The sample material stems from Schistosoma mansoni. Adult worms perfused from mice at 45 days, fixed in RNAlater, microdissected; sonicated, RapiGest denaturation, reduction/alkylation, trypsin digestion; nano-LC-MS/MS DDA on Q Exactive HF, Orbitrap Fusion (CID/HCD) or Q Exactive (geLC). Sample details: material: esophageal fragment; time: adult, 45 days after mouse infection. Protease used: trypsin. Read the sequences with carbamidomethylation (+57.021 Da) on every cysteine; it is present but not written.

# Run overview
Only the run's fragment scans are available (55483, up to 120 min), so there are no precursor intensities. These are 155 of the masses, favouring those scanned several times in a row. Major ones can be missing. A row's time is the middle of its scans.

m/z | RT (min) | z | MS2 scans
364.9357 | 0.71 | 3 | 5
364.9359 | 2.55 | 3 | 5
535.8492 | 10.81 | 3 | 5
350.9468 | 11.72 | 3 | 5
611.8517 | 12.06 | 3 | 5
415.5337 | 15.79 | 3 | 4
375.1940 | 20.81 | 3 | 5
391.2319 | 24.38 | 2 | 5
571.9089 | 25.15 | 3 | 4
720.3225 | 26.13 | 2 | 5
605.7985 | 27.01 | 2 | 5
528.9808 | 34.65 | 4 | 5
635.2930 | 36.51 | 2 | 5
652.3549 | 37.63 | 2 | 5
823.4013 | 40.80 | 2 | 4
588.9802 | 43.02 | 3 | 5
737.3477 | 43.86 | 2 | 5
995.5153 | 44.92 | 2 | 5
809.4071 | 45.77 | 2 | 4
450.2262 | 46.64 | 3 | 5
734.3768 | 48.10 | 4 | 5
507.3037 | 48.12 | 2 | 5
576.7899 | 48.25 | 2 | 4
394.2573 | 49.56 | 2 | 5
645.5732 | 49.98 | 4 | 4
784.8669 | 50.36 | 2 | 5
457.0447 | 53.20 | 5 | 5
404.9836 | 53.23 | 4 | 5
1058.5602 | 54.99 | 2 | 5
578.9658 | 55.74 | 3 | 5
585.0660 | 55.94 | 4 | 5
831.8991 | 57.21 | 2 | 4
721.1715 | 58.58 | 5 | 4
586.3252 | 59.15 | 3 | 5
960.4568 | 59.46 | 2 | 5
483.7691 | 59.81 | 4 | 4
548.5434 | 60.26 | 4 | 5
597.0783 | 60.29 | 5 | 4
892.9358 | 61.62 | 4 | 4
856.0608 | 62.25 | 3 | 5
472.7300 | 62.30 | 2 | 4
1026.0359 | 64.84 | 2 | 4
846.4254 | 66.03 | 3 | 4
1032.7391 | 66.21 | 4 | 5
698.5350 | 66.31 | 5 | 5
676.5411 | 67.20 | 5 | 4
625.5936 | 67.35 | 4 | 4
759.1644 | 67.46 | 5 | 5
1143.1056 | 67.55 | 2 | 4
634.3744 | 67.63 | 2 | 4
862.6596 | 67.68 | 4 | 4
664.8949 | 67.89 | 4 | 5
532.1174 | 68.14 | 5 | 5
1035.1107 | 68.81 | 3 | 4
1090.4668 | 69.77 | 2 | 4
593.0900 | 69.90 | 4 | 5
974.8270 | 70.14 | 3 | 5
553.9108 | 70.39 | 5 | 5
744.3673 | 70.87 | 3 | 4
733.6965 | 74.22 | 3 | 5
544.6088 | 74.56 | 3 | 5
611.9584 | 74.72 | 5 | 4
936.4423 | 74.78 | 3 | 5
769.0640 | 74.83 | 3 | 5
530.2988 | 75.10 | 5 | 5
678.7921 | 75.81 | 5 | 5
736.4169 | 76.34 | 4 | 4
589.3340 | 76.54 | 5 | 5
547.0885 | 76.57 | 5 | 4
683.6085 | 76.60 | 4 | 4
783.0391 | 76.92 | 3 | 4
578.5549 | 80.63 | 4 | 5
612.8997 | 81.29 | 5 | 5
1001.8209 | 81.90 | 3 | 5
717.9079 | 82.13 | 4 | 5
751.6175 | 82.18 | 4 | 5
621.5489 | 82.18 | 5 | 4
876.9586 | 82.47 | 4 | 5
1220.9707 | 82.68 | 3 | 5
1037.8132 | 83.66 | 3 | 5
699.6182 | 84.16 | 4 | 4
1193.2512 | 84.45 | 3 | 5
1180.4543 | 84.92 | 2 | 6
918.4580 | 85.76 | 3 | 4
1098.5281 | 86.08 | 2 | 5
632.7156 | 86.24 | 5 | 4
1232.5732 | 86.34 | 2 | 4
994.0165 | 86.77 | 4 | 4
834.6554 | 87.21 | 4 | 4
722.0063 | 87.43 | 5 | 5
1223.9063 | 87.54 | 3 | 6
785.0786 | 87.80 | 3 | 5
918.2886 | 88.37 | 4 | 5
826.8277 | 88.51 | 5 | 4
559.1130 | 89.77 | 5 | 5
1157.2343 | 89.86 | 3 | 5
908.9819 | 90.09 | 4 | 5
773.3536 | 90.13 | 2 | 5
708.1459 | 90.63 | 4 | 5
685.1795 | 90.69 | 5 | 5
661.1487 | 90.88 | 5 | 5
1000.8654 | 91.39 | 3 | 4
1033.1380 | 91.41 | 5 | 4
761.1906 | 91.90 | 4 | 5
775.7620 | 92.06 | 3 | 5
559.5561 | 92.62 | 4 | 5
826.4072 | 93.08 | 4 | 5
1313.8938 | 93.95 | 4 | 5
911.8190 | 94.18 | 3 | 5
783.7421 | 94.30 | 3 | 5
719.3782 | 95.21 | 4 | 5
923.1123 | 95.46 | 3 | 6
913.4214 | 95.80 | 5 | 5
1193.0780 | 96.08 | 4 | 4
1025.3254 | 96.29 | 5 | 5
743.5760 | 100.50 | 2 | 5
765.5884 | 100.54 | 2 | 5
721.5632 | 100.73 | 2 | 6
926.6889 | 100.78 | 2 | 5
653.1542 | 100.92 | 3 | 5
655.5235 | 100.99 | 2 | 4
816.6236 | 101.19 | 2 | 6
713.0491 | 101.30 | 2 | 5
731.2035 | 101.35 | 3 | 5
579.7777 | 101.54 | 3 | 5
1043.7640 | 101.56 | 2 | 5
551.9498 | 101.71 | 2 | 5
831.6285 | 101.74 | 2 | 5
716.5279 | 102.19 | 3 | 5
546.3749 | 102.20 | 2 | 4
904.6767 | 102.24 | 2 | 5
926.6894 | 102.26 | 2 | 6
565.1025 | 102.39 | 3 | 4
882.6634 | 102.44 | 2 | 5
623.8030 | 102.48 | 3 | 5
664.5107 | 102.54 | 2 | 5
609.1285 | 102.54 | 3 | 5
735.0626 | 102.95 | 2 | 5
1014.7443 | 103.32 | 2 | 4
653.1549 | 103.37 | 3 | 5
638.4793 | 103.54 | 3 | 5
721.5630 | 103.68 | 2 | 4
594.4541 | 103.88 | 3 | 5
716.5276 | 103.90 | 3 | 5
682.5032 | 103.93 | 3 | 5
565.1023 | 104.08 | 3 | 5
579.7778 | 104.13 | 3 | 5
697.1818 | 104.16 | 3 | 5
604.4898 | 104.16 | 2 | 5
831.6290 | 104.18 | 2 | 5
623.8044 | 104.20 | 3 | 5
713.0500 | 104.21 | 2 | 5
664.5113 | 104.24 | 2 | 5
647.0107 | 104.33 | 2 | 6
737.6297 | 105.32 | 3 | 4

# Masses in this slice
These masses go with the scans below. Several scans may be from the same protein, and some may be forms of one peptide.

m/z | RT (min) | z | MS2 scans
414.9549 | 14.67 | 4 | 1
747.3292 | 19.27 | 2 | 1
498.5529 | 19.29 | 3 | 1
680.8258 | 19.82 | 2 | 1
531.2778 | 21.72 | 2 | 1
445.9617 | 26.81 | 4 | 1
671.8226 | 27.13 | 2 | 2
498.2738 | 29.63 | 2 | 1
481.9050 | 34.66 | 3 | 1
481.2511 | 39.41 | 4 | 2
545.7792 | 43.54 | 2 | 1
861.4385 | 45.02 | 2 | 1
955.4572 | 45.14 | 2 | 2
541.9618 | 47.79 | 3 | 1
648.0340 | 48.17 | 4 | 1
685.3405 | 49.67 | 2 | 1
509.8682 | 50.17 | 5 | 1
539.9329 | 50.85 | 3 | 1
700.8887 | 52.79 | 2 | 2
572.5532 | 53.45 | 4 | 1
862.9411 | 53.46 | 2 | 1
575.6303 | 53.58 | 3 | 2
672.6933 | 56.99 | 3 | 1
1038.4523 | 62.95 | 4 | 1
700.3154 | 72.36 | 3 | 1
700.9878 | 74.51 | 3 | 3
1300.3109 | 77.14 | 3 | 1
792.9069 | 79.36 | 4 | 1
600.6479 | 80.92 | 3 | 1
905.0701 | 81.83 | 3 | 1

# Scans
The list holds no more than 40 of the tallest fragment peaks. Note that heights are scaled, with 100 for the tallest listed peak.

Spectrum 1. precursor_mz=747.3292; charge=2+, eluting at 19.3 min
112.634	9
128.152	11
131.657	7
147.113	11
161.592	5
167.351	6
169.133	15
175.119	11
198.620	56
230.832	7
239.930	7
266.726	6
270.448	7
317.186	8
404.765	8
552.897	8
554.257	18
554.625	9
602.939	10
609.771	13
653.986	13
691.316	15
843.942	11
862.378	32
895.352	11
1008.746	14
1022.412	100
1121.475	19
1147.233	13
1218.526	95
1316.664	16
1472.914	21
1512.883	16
Annotated peaks: y1 (175.119); y4 (554.257); y5 (691.316); y7 (862.378); y8 (1022.412); y9 (1121.475); y10 (1218.526); y10 2+ (609.771)
Best match: SSTPVCNGHSYER - confident

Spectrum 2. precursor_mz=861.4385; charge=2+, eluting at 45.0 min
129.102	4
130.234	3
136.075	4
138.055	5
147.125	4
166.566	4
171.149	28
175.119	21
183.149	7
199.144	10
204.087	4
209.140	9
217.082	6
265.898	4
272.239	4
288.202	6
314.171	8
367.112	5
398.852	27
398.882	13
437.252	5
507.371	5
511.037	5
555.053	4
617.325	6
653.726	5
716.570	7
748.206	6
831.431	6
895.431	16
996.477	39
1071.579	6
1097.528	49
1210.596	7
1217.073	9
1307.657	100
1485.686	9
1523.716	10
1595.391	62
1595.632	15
Annotated peaks: y1 (175.119); y8 (895.431); y9 (996.477); y10 (1097.528); y12 (1307.657); b2 (199.144); b3 (314.171); a2 (171.149); DT internal (217.082)
Best match: VVDTPLTTSTQSMVSR - confident

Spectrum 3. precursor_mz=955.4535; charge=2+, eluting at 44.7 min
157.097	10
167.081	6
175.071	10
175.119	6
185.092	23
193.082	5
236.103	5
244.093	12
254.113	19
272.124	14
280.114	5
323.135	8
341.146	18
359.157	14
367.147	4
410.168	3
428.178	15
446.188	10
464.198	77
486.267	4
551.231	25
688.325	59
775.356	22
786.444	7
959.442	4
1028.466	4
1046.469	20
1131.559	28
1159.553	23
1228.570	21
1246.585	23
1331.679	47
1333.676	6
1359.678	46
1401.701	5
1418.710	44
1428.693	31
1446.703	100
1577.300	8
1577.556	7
Annotated peaks: y2 (193.082); y3 (280.114); y4 (367.147); y5 (464.198); y6 (551.231); b4 (486.267); b6 (688.325); b7 (775.356); b9 (959.442); b10 (1046.469); b11 (1159.553); b12 (1246.585); b13 (1359.678); b14 (1446.703); y2-H2O (175.071); y5-H2O (446.188); b10-H2O (1028.466); b12-H2O (1228.570); b14-H2O (1428.693); a11 (1131.559); a13 (1331.679); a14 (1418.710); SP-CO internal (157.097); SP-H2O internal (167.081); SP internal (185.092); SPS-H2O internal (254.113); SPS internal (272.124); SPSS internal (359.157)
Best match: RSELSDSPSSLSLSPSSSS - confident

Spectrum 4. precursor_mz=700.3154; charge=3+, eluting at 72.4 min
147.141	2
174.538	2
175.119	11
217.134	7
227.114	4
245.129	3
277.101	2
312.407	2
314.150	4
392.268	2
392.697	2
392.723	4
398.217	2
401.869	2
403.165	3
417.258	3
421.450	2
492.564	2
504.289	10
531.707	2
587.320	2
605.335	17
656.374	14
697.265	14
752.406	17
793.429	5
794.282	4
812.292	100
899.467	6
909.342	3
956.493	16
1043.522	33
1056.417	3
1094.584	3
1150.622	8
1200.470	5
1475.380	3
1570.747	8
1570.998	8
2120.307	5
Annotated peaks: y1 (175.119); y4 (417.258); y5 (504.289); y6 (605.335); y7 (752.406); y8 (899.467); y9 (956.493); y10 (1043.522); b6 (697.265); b7 (812.292); b8 (909.342); b9 (1056.417); b11 (1200.470); y6-H2O (587.320); b2-H2O (277.101); b7-H2O (794.282); PF-CO internal (217.134); PF internal (245.129)
Best match: M[Oxidation]FFGTD[Dehydrated]DPFSGFFTSGGKR - unlikely or M[Oxidation]FFGT[Dehydrated]DDPFSGFFTSGGKR - unlikely or M[Oxidation]FFGTDD[Dehydrated]PFSGFFTSGGKR - unlikely

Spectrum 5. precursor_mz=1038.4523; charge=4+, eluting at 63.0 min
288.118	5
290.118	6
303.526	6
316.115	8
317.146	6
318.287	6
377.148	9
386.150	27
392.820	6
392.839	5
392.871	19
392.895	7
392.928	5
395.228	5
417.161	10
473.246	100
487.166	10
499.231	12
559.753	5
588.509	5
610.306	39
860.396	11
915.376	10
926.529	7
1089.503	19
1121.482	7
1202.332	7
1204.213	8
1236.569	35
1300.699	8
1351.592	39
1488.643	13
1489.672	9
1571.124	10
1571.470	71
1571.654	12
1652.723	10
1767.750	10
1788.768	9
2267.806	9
Annotated peaks: y4 (473.246); y5 (610.306); y7 (860.396); y9 (1089.503); y10 (1236.569); y11 (1351.592); y12 (1488.643); b3 (290.118); b4 (377.148); y18-NH3 2+ (1121.482); TGE internal (288.118); GEE internal (316.115); SQT internal (317.146); PCQ internal (386.150); TGEE internal (417.161); PCQI internal (499.231)
Best match: MSASPCQITGEEVSQTWYSEIDYHDFTQSYHPNSR - probable

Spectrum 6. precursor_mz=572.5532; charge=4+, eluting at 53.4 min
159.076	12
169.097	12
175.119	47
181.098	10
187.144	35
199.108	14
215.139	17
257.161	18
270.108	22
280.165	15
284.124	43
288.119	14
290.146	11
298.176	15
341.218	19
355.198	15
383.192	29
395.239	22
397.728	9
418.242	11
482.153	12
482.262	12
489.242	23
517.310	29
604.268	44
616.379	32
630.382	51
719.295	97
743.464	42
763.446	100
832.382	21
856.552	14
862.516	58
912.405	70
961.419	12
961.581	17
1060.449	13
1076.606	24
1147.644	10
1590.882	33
Annotated peaks: y1 (175.119); y2 (290.146); y3 (418.242); y4 (517.310); y5 (616.379); y6 (763.446); y7 (862.516); y8 (961.581); y9 (1076.606); y10 (1147.644); b9-H2O (912.405); a2 (159.076); PAD internal (284.124); PADV internal (383.192); PADVV internal (482.262)
Best match: EGDESIKGNIPADVVFVVKDR - confident
Looks chimeric with: ITPTVIEEIDDENAR/3 at m/z 572.29, with b2 (215.139); y4 (489.242); y5 (604.268); y6 (719.295); y7 (832.382); y8 (961.419)

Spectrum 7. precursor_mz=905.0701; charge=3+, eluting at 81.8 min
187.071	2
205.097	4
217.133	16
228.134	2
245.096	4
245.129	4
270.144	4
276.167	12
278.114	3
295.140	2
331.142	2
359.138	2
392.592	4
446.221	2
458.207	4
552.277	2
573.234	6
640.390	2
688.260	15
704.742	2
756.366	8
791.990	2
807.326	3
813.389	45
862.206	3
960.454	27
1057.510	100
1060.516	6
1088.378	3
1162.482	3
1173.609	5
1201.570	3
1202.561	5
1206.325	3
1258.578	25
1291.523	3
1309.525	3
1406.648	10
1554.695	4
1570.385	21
Annotated peaks: y2 (276.167); y4 (552.277); y6 (756.366); y7 (813.389); y8 (960.454); y9 (1057.510); y11 (1201.570); y12 (1258.578); b3-H2O (270.144); b12-NH3 (1291.523); GE internal (187.071); FG internal (205.097); PF-CO internal (217.133); PM[Oxidation] internal (245.096); PF internal (245.129); PM[Oxidation]N internal (359.138); PM[Oxidation]NV internal (458.207); PM[Oxidation]NVD internal (573.234); PM[Oxidation]NVDD internal (688.260)
Best match: STVGEPM[Oxidation]NVDDFFGGSPFGGFFETR - probable

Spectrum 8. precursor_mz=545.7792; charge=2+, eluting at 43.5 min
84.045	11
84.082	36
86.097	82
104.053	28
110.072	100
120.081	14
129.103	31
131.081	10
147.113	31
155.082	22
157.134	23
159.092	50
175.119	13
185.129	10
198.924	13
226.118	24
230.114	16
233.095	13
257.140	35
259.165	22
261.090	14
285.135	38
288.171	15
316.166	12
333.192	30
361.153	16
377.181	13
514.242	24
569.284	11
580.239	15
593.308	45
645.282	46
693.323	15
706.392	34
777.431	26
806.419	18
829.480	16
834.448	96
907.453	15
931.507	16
Annotated peaks: y1 (147.113); y2 (333.192); y6 (806.419); b2 (285.135); b4 (514.242); b5 (645.282); y1-H2O (129.103); y2-NH3 (316.166); a2 (257.140); TQ internal (230.114); TQM internal (361.153); FTQ internal (377.181); imm(Q-NH3) (84.045); imm(K-NH3) (84.082); imm(L/I) (86.097); imm(M) (104.053); imm(H) (110.072); imm(F) (120.081); imm(W) (159.092)
Best match: HFTQMIWK - confident

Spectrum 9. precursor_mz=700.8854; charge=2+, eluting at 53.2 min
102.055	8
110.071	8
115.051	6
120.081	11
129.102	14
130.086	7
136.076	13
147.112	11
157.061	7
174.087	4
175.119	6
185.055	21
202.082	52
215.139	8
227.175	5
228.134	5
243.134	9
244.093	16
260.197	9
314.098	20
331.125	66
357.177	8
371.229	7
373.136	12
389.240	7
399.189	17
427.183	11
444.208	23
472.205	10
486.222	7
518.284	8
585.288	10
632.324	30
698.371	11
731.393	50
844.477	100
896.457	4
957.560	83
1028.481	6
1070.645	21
Annotated peaks: y1 (147.112); y2 (260.197); y3 (389.240); y4 (518.284); y5 (632.324); y6 (731.393); y7 (844.477); y8 (957.560); y9 (1070.645); b2 (202.082); b3 (331.125); b4 (444.208); y1-H2O (129.102); y1-NH3 (130.086); y3-H2O (371.229); b2-NH3 (185.055); b3-NH3 (314.098); b4-NH3 (427.183); a2 (174.087); EL-CO internal (215.139); LI internal (227.175); EL internal (243.134); NE internal (244.093); NEL internal (357.177); NEE internal (373.136); VNEE internal (472.205); NEEL internal (486.222); imm(E) (102.055)
Best match: SNELIIVNEELK - confident

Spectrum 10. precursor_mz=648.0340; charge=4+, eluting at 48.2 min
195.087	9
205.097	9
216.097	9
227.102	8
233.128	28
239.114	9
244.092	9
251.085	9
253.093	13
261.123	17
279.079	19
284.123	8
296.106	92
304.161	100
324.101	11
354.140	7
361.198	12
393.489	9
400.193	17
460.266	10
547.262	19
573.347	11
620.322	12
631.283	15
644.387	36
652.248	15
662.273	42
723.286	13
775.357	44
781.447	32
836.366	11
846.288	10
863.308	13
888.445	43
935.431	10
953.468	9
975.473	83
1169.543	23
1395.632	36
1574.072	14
Annotated peaks: y2 (304.161); y5 (662.273); y6 (775.357); y7 (888.445); y8 (975.473); y10 (1169.543); b2 (324.101); b6 (863.308); a2 (296.106); GH internal (195.087); NE-CO internal (216.097); PE internal (227.102); PY-CO internal (233.128); HT internal (239.114); NE internal (244.092); DH internal (253.093); PY internal (261.123); PEG internal (284.123); DHT internal (354.140)
Best match: CYWDHTPYAPEGHSLINEDER - probable

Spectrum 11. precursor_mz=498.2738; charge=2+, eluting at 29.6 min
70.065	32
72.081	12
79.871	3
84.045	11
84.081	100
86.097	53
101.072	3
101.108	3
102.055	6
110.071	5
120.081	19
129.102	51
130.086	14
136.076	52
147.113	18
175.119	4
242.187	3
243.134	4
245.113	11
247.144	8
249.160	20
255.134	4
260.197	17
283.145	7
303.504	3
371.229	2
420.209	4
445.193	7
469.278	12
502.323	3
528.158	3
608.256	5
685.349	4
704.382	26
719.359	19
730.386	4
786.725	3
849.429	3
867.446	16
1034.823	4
Annotated peaks: y1 (147.113); y2 (260.197); y4 (502.323); y6 (704.382); y7 (867.446); b7 (849.429); y1-H2O (129.102); y1-NH3 (130.086); y2-H2O (242.187); y3-H2O (371.229); a1 (101.108); SDLE internal (445.193); imm(E-H2O) (84.045); imm(K-NH3) (84.081); imm(L/I) (86.097); imm(E) (102.055); imm(Y) (136.076)
Best match: KYSDLELK - confident

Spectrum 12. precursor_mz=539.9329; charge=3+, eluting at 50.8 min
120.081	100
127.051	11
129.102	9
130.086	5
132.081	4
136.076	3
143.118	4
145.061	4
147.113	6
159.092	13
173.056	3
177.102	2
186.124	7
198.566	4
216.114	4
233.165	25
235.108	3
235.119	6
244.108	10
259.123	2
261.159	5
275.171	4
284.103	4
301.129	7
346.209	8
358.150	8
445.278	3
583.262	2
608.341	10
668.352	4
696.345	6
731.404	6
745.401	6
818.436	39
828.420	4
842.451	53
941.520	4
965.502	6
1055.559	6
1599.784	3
Annotated peaks: y1 (147.113); y4 (445.278); y5 (608.341); y6 (745.401); y7 (842.451); y8 (941.520); y9 (1055.559); b2 (173.056); y1-H2O (129.102); y1-NH3 (130.086); a2 (145.061); GW-CO internal (216.114); PH internal (235.119); GW internal (244.108); WN internal (301.129); GWN internal (358.150); PHYQG internal (583.262); PHYQGI internal (696.345); imm(F) (120.081); imm(Y) (136.076); imm(W) (159.092)
Best match: GDFGWNVPHYQGIK - confident

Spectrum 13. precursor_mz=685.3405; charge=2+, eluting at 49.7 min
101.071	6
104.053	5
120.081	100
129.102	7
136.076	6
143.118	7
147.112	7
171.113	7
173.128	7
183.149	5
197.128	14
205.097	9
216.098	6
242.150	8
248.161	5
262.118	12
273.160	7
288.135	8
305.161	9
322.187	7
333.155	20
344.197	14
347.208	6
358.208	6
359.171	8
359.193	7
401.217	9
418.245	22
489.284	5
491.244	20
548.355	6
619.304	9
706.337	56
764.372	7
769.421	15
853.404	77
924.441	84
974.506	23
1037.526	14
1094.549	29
Annotated peaks: y1 (147.112); y2 (248.161); y4 (491.244); y5 (619.304); y6 (706.337); y7 (853.404); y8 (924.441); y9 (1037.526); y10 (1094.549); b4 (333.155); y1-H2O (129.102); y3-H2O (358.208); y3-NH3 (359.193); a2 (101.071); a4 (305.161); GL-CO internal (143.118); GL internal (171.113); GF internal (205.097); SQ internal (216.098); GLA internal (242.150); GFG internal (262.118); imm(F) (120.081)
Best match: AGFGLAFSQDQTK - confident

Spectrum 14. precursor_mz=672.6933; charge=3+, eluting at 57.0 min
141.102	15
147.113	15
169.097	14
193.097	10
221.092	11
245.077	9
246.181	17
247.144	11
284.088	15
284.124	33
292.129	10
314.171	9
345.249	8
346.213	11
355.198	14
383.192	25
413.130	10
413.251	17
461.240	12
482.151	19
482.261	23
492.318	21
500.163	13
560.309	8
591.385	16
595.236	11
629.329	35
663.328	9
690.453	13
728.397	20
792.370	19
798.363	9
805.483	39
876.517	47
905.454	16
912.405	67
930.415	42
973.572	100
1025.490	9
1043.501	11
Against scan 6, this peptide measures about 271.13 Da lighter. Moved by the same mass: scan 6's y3 to 147.113 (y1 here), y4 to 246.181 (y2 here), y5 to 345.249 (y3 here), y6 to 492.318 (y4 here), y7 to 591.385 (y5 here).
Annotated peaks: y1 (147.113); y2 (246.181); y3 (345.249); y4 (492.318); y5 (591.385); y6 (690.453); y7 (805.483); y8 (876.517); y9 (973.572); b9 (930.415); b10 (1043.501); b3-H2O (284.088); b4-H2O (413.130); b5-H2O (500.163); b8-H2O (798.363); b9-H2O (912.405); b10-H2O (1025.490); PA-CO internal (141.102); PA internal (169.097); DE internal (245.077); VF internal (247.144); PAD internal (284.124); DVV internal (314.171); VVF internal (346.213); PADV internal (383.192); IKGN internal (413.251); DVVF internal (461.240); PADVV internal (482.261); PADVVF internal (629.329)
Best match: EGDESIKGNIPADVVFVVK - confident

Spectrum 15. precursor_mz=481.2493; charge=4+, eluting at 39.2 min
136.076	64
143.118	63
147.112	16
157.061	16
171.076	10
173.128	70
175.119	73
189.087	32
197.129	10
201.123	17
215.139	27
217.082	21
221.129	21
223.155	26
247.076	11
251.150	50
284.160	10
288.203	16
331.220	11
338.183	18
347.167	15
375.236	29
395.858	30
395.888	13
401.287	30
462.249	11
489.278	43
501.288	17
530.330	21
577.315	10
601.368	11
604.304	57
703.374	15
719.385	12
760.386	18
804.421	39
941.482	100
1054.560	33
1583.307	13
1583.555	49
Annotated peaks: y1 (175.119); y3 (375.236); y4 (489.278); y5 (604.304); y6 (703.374); y7 (804.421); y8 (941.482); y9 (1054.560); SLH internal (338.183)
Best match: NSLSESLHIHTVDNTVR - confident

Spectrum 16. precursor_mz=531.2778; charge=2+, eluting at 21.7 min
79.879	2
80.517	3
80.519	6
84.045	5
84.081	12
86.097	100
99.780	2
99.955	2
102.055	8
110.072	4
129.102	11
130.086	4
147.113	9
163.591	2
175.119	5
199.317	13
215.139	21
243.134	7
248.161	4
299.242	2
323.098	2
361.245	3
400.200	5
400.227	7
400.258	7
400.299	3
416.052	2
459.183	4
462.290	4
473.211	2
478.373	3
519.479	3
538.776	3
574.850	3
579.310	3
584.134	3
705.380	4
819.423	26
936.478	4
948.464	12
Annotated peaks: y1 (147.113); y2 (248.161); y3 (361.245); y4 (462.290); y6 (705.380); y7 (819.423); y8 (948.464); b2 (243.134); y1-H2O (129.102); y1-NH3 (130.086); a2 (215.139); NDQT internal (459.183); imm(E-H2O) (84.045); imm(K-NH3) (84.081); imm(L/I) (86.097); imm(E) (102.055)
Best match: IENDQTLTK - confident

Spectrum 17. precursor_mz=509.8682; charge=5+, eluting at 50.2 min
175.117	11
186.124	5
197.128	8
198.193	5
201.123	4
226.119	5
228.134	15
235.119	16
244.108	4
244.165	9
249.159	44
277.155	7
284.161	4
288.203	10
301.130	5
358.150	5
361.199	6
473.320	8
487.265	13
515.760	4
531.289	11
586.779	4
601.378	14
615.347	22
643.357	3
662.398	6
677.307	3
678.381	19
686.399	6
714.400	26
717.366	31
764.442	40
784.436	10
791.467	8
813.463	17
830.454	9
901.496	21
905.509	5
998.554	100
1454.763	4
Annotated peaks: y1 (175.117); y4 (473.320); y5 (601.378); y6 (764.442); y7 (901.496); y8 (998.554); y12 (1454.763); b2 (277.155); a2 (249.159); KG internal (186.124); PV internal (197.128); PH internal (235.119); GW internal (244.108); WN internal (301.130); GWN internal (358.150)
Best match: YLPVGNKGDFGWNVPHYQGIKR - probable

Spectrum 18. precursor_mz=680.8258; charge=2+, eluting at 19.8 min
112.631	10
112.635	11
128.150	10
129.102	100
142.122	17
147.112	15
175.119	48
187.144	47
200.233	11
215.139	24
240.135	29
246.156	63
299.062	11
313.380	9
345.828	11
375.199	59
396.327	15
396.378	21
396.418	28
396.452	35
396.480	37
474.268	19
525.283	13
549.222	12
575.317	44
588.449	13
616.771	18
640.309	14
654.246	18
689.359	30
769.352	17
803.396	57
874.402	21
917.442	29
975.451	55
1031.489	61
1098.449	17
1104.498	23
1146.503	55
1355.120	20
Annotated peaks: y1 (175.119); y2 (246.156); y3 (375.199); y4 (474.268); y5 (575.317); y6 (689.359); y7 (803.396); y8 (917.442); y9 (1031.489); b2 (215.139); a2 (187.144)
Best match: LTDNNNNTVEAR - confident

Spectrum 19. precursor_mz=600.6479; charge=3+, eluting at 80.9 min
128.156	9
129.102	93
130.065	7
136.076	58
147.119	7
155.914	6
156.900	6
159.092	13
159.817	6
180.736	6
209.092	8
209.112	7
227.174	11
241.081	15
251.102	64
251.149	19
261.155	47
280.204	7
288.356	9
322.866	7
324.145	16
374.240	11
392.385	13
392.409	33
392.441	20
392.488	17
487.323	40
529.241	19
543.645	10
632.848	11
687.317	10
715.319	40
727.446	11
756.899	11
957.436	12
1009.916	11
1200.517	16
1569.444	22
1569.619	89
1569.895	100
Annotated peaks: y2 (261.155); y3 (374.240); y4 (487.323); b4 (529.241); b5 (715.319); b7 (957.436); y1-H2O (129.102); a2 (251.102); imm(Y) (136.076); imm(W) (159.092)
Best match: DYLHWLEENLLLNK - confident

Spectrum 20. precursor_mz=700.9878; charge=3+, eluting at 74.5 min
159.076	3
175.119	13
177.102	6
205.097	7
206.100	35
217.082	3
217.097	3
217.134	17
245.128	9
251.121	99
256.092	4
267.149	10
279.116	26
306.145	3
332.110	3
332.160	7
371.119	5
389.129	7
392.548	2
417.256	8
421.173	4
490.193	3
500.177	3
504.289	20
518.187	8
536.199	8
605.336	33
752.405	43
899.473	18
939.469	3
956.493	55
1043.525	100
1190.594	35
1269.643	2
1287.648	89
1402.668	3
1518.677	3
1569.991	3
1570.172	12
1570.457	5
Annotated peaks: y1 (175.119); y4 (417.256); y5 (504.289); y6 (605.336); y7 (752.405); y8 (899.473); y9 (956.493); y10 (1043.525); y11 (1190.594); y12 (1287.648); y13 (1402.668); b2 (279.116); y9-NH3 (939.469); y12-H2O (1269.643); a2 (251.121); GT internal (159.076); FG-CO internal (177.102); FG internal (205.097); TD internal (217.082); PF-CO internal (217.134); PF internal (245.128); FGT internal (306.145); TDD internal (332.110); PFS internal (332.160); GTDD internal (389.129); FGTD internal (421.173)
Best match: MFFGTDDPFSGFFTSGGKR - confident

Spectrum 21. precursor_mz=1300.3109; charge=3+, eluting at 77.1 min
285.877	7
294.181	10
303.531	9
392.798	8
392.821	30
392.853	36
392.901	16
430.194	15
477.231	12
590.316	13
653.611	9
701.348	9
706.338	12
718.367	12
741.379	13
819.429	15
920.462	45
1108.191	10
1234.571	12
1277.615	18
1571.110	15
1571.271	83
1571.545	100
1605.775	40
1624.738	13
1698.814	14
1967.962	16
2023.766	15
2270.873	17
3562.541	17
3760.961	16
Annotated peaks: y4 (477.231); y5 (590.316); y6 (718.367); y7 (819.429); y8 (920.462); y11 (1277.615); y14 (1605.775); b4 (430.194); b7 (741.379); y6-NH3 (701.348); y28-NH3 2+ (1571.271)
Best match: SEVNPTIISDNQCNPGLVNLQTLNDELTTQLNESK - probable

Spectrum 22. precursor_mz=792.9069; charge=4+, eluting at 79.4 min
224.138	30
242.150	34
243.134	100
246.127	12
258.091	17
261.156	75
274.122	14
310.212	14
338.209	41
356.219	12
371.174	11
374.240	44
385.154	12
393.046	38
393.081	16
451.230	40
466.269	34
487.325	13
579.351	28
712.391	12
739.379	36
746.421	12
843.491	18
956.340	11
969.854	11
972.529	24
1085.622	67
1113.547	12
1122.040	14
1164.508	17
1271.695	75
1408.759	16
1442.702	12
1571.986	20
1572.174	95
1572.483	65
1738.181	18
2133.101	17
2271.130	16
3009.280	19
Relative to scan 19, this peptide measures about 1368.68 Da heavier. Shared peaks include scan 19's y2, y3 and y4.
Annotated peaks: y2 (261.156); y3 (374.240); y4 (487.325); y7 (843.491); y8 (972.529); y9 (1085.622); y10 (1271.695); y11 (1408.759); b2 (242.150); b2-H2O (224.138); b3-NH3 (338.209); b4-H2O (466.269); b5-H2O (579.351); b6-H2O (739.379); IE internal (243.134); IC-CO internal (246.127); CP internal (258.091); IC internal (274.122); IIE internal (356.219); ICP internal (371.174)
Best match: QIIEICPCLNKDYLHWLEENLLLNK - probable

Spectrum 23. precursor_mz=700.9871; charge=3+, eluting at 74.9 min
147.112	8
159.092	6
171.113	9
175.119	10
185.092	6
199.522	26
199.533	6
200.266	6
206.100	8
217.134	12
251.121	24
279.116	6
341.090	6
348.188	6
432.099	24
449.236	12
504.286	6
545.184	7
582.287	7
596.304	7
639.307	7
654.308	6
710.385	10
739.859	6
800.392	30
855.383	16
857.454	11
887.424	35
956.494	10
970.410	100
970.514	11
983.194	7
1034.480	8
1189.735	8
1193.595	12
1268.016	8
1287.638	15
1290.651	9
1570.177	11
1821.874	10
Annotated peaks: y1 (147.112); y4 (348.188); y5 (449.236); y6 (596.304); y8 (800.392); y9 (887.424); b4 (582.287); b5 (639.307); b7 (855.383); b8 (970.410); MF-CO internal (251.121); MF internal (279.116)
Best match: RMFFGTDDPFSGFFTSGGK - confident

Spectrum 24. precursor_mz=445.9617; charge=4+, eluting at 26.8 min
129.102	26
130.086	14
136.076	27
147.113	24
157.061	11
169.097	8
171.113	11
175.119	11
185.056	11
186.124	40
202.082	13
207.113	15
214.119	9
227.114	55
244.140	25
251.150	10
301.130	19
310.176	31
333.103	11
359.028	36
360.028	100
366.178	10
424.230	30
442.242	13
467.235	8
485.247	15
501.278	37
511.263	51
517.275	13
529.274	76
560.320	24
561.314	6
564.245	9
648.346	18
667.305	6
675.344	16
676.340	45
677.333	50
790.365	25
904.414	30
Annotated peaks: y1 (147.113); y2 (310.176); y4 (560.320); y5 (675.344); y6 (790.365); y7 (904.414); b2 (244.140); b4 (442.242); b5 (529.274); b6 (676.340); y1-H2O (129.102); y1-NH3 (130.086); b2-NH3 (227.114); b4-H2O (424.230); b5-H2O (511.263); a5 (501.278); a6 (648.346); SN internal (202.082); IH internal (251.150); HY internal (301.130); DIH internal (366.178); imm(Y) (136.076)
Best match: SRPTSFSNNDDIHYK - confident

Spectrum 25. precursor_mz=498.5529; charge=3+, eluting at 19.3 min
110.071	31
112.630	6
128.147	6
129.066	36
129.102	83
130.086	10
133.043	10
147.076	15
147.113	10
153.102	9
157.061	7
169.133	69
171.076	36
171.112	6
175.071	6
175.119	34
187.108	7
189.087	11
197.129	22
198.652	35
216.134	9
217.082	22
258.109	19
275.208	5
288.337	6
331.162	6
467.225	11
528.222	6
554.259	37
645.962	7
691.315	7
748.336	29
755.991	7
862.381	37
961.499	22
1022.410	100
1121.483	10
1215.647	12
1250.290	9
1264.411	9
The same neutral mass as scan 1, in a different charge state and at about the same time. Shared peaks include that scan's y1, y4, y5, y7, y8 and y9.
Annotated peaks: y1 (175.119); y3 (467.225); y4 (554.259); y5 (691.315); y6 (748.336); y7 (862.381); y8 (1022.410); y9 (1121.483); b2 (175.071); b2-H2O (157.061); b3-H2O (258.109); a2 (147.076); PV-CO internal (169.133); ST-H2O internal (171.076); ST internal (189.087); PV internal (197.129); PVCNG internal (528.222); imm(H) (110.071); imm(C(cam)) (133.043)
Best match: SSTPVCNGHSYER - confident

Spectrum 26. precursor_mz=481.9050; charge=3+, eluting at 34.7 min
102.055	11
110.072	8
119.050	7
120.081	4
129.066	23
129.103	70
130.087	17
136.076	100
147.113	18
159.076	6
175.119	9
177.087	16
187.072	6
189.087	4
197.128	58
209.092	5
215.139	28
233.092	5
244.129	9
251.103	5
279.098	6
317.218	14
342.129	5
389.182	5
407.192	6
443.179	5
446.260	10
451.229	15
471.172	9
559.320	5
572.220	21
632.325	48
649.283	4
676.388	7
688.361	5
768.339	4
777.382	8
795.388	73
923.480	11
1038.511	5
Annotated peaks: y1 (147.113); y3 (317.218); y4 (446.260); y6 (632.325); y7 (795.388); y8 (923.480); y9 (1038.511); y1-H2O (129.103); y1-NH3 (130.087); y7-H2O (777.382); a1 (102.055); a2 (215.139); GE-CO internal (159.076); GE internal (187.072); DK internal (244.129); YD-CO internal (251.103); YD internal (279.098); YDK internal (407.192); imm(Y) (136.076)
Best match: EIYDKYGEEGLK - confident

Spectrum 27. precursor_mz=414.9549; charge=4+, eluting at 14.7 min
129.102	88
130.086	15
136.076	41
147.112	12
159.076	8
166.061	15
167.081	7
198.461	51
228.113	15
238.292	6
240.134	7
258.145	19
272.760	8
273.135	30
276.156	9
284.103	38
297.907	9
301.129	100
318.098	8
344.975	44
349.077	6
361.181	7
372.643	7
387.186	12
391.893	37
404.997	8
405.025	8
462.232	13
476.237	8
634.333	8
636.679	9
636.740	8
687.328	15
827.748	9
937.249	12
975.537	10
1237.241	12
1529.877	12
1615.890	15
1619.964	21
Annotated peaks: y1 (147.112); y2 (276.156); y4 (476.237); y6 (687.328); b2 (301.129); y1-H2O (129.102); y1-NH3 (130.086); y2-H2O (258.145); y3-H2O (387.186); a2 (273.135); imm(Y) (136.076)
Best match: YHPDKNKSPNAEEK - probable

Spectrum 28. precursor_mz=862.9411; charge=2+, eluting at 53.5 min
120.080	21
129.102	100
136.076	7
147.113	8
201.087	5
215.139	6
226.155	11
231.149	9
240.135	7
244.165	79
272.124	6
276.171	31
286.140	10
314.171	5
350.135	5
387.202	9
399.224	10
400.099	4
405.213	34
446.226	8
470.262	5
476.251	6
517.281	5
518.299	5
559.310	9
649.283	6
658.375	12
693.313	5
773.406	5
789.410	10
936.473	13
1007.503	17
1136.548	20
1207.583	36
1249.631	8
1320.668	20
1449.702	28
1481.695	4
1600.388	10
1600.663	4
Annotated peaks: y1 (147.113); y2 (244.165); y4 (446.226); y5 (559.310); y6 (658.375); y7 (773.406); y7 2+ (387.202); y8 (936.473); y9 (1007.503); y10 (1136.548); y11 (1207.583); y12 (1320.668); y13 (1449.702); b2 (276.171); b3 (405.213); b4 (518.299); b7 (789.410); y1-H2O (129.102); y2-H2O (226.155); AE internal (201.087); AEA internal (272.124); EIA internal (314.171); AYD internal (350.135); imm(F) (120.080); imm(Y) (136.076)
Best match: FKEIAEAYDVLSDPK - confident

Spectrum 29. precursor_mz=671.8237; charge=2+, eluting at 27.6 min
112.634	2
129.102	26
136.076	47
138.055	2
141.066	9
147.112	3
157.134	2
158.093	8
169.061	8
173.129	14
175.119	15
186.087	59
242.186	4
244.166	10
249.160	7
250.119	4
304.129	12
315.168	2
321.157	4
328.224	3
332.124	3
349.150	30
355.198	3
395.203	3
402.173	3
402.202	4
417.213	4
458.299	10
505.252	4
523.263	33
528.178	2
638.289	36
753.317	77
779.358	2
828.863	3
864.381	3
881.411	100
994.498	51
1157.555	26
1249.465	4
Annotated peaks: y1 (175.119); y3 (395.203); y4 (523.263); y5 (638.289); y6 (753.317); y7 (881.411); y8 (994.498); y9 (1157.555); b2 (186.087); b3 (349.150); y4-H2O (505.252); y7-NH3 (864.381); b2-NH3 (169.061); b3-NH3 (332.124); a2 (158.093); a3 (321.157); LK internal (242.186); imm(Y) (136.076)
Best match: ANYLKDDQYGR - confident

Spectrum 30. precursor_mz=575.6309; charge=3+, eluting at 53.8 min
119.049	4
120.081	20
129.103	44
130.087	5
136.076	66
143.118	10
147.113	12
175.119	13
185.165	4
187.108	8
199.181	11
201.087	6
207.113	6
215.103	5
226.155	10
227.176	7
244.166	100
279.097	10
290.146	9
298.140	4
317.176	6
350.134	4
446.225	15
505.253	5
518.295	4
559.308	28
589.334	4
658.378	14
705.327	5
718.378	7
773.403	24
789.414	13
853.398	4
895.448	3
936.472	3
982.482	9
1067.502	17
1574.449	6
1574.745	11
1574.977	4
The same neutral mass as scan 28, at another charge and at about the same time. Shared peaks include that scan's b7, y1, y2, y4, y5, y6, y7 and y8.
Annotated peaks: y1 (147.113); y2 (244.166); y4 (446.225); y5 (559.308); y6 (658.378); y7 (773.403); y8 (936.472); b4 (518.295); b5 (589.334); b6 (718.378); b7 (789.414); b9 (1067.502); y1-H2O (129.103); y1-NH3 (130.087); y2-H2O (226.155); y4-NH3 2+ (215.103); AE internal (201.087); YD internal (279.097); AYD internal (350.134); imm(F) (120.081); imm(Y) (136.076)
Best match: FKEIAEAYDVLSDPK - confident

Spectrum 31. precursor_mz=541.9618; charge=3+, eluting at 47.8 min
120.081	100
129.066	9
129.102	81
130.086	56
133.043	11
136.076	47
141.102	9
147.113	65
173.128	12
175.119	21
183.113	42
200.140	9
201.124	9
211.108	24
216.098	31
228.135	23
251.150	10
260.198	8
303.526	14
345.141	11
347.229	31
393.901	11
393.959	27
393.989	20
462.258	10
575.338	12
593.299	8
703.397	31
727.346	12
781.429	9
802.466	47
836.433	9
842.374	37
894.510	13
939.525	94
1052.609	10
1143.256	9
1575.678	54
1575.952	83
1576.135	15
Annotated peaks: y1 (147.113); y2 (260.198); y3 (347.229); y4 (462.258); y5 (575.338); y6 (703.397); y7 (802.466); y8 (939.525); y9 (1052.609); b2 (228.135); y1-H2O (129.102); y1-NH3 (130.086); b2-NH3 (211.108); a2 (200.140); TNE internal (345.141)
Best match: LNTNELHVQLDSLK - confident

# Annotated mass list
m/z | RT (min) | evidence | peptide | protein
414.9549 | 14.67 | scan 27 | YHPDKNKSPNAEEK | DnaJ homolog subfamily B member 13 (G4VQD2)
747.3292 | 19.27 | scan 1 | SSTPVCNGHSYER | Sm-VAL 6
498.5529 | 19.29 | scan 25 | SSTPVCNGHSYER | Sm-VAL 6
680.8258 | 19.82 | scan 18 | LTDNNNNTVEAR | GRIP domain-containing protein (A0A3Q0KDD5)
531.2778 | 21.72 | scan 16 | IENDQTLTK | GRIP domain-containing protein (A0A3Q0KDD5)
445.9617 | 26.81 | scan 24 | SRPTSFSNNDDIHYK | Sm-VAL 6
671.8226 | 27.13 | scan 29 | ANYLKDDQYGR | Sm-VAL 6
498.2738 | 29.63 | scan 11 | KYSDLELK | GRIP domain-containing protein (A0A3Q0KDD5)
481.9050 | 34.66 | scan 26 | EIYDKYGEEGLK | DnaJ homolog subfamily B member 13 (G4VQD2)
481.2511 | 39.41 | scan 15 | NSLSESLHIHTVDNTVR | GRIP domain-containing protein (A0A3Q0KDD5)
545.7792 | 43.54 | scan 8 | HFTQMIWK | Sm-VAL 6
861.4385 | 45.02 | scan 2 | VVDTPLTTSTQSMVSR | GRIP domain-containing protein (A0A3Q0KDD5)
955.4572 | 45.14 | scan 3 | RSELSDSPSSLSLSPSSSS | Smp_201600 (G4VCZ2)
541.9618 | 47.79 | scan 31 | LNTNELHVQLDSLK | GRIP domain-containing protein (A0A3Q0KDD5)
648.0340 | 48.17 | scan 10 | CYWDHTPYAPEGHSLINEDER | Sm-VAL 6
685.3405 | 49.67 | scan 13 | AGFGLAFSQDQTK | Sm-VAL 6
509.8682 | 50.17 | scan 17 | YLPVGNKGDFGWNVPHYQGIKR | Sm-VAL 6
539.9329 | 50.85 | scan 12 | GDFGWNVPHYQGIK | Sm-VAL 6
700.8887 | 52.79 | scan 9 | SNELIIVNEELK | GRIP domain-containing protein (A0A3Q0KDD5)
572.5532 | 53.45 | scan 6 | EGDESIKGNIPADVVFVVKDR | DnaJ homolog subfamily B member 13 (G4VQD2)
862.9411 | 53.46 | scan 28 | FKEIAEAYDVLSDPK | DnaJ homolog subfamily B member 13 (G4VQD2)
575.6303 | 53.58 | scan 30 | FKEIAEAYDVLSDPK | DnaJ homolog subfamily B member 13 (G4VQD2)
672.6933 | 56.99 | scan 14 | EGDESIKGNIPADVVFVVK | DnaJ homolog subfamily B member 13 (G4VQD2)
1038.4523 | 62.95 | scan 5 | MSASPCQITGEEVSQTWYSEIDYHDFTQSYHPNSR | Sm-VAL 6
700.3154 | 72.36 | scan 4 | M[Oxidation]FFGTD[Dehydrated]DPFSGFFTSGGKR (site uncertain) | DnaJ homolog subfamily B member 13 (G4VQD2)
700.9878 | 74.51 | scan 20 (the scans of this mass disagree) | MFFGTDDPFSGFFTSGGKR | DnaJ homolog subfamily B member 13 (G4VQD2)
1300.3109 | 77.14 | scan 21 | SEVNPTIISDNQCNPGLVNLQTLNDELTTQLNESK | GRIP domain-containing protein (A0A3Q0KDD5)
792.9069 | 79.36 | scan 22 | QIIEICPCLNKDYLHWLEENLLLNK | Smp_201600 (G4VCZ2)
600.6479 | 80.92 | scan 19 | DYLHWLEENLLLNK | Smp_201600 (G4VCZ2)
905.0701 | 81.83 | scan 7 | STVGEPM[Oxidation]NVDDFFGGSPFGGFFETR | DnaJ homolog subfamily B member 13 (G4VQD2)

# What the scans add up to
- Scans 1, 5, 8, 10, 12, 13, 17, 24, 25 and 29: 9 peptides of Venom allergen-like protein 6 (Sm-VAL 6, Q1XAN2). These scans cover residues 65-107, 112-124, 131-152, 212-232, 246-260, 339-351 and 361-371 of its 434 residues.
- Scans 2, 9, 11, 15, 16, 18, 21 and 31: 8 peptides of GRIP domain-containing protein (A0A3Q0KDD5). These scans cover residues 338-372, 532-539, 639-650, 1019-1032, 1363-1371, 1414-1425, 1431-1446 and 1578-1594 of its 1683 residues.
- Scans 3, 19 and 22: 3 peptides of Smp_201600 (G4VCZ2). These scans cover residues 41-59 and 84-108 of its 130 residues.
- Scans 4, 6, 7, 14, 20, 23, 26, 27, 28 and 30: 8 peptides of DnaJ homolog subfamily B member 13 (G4VQD2). These scans cover residues 31-59, 62-73, 98-142 and 217-237 of its 335 residues.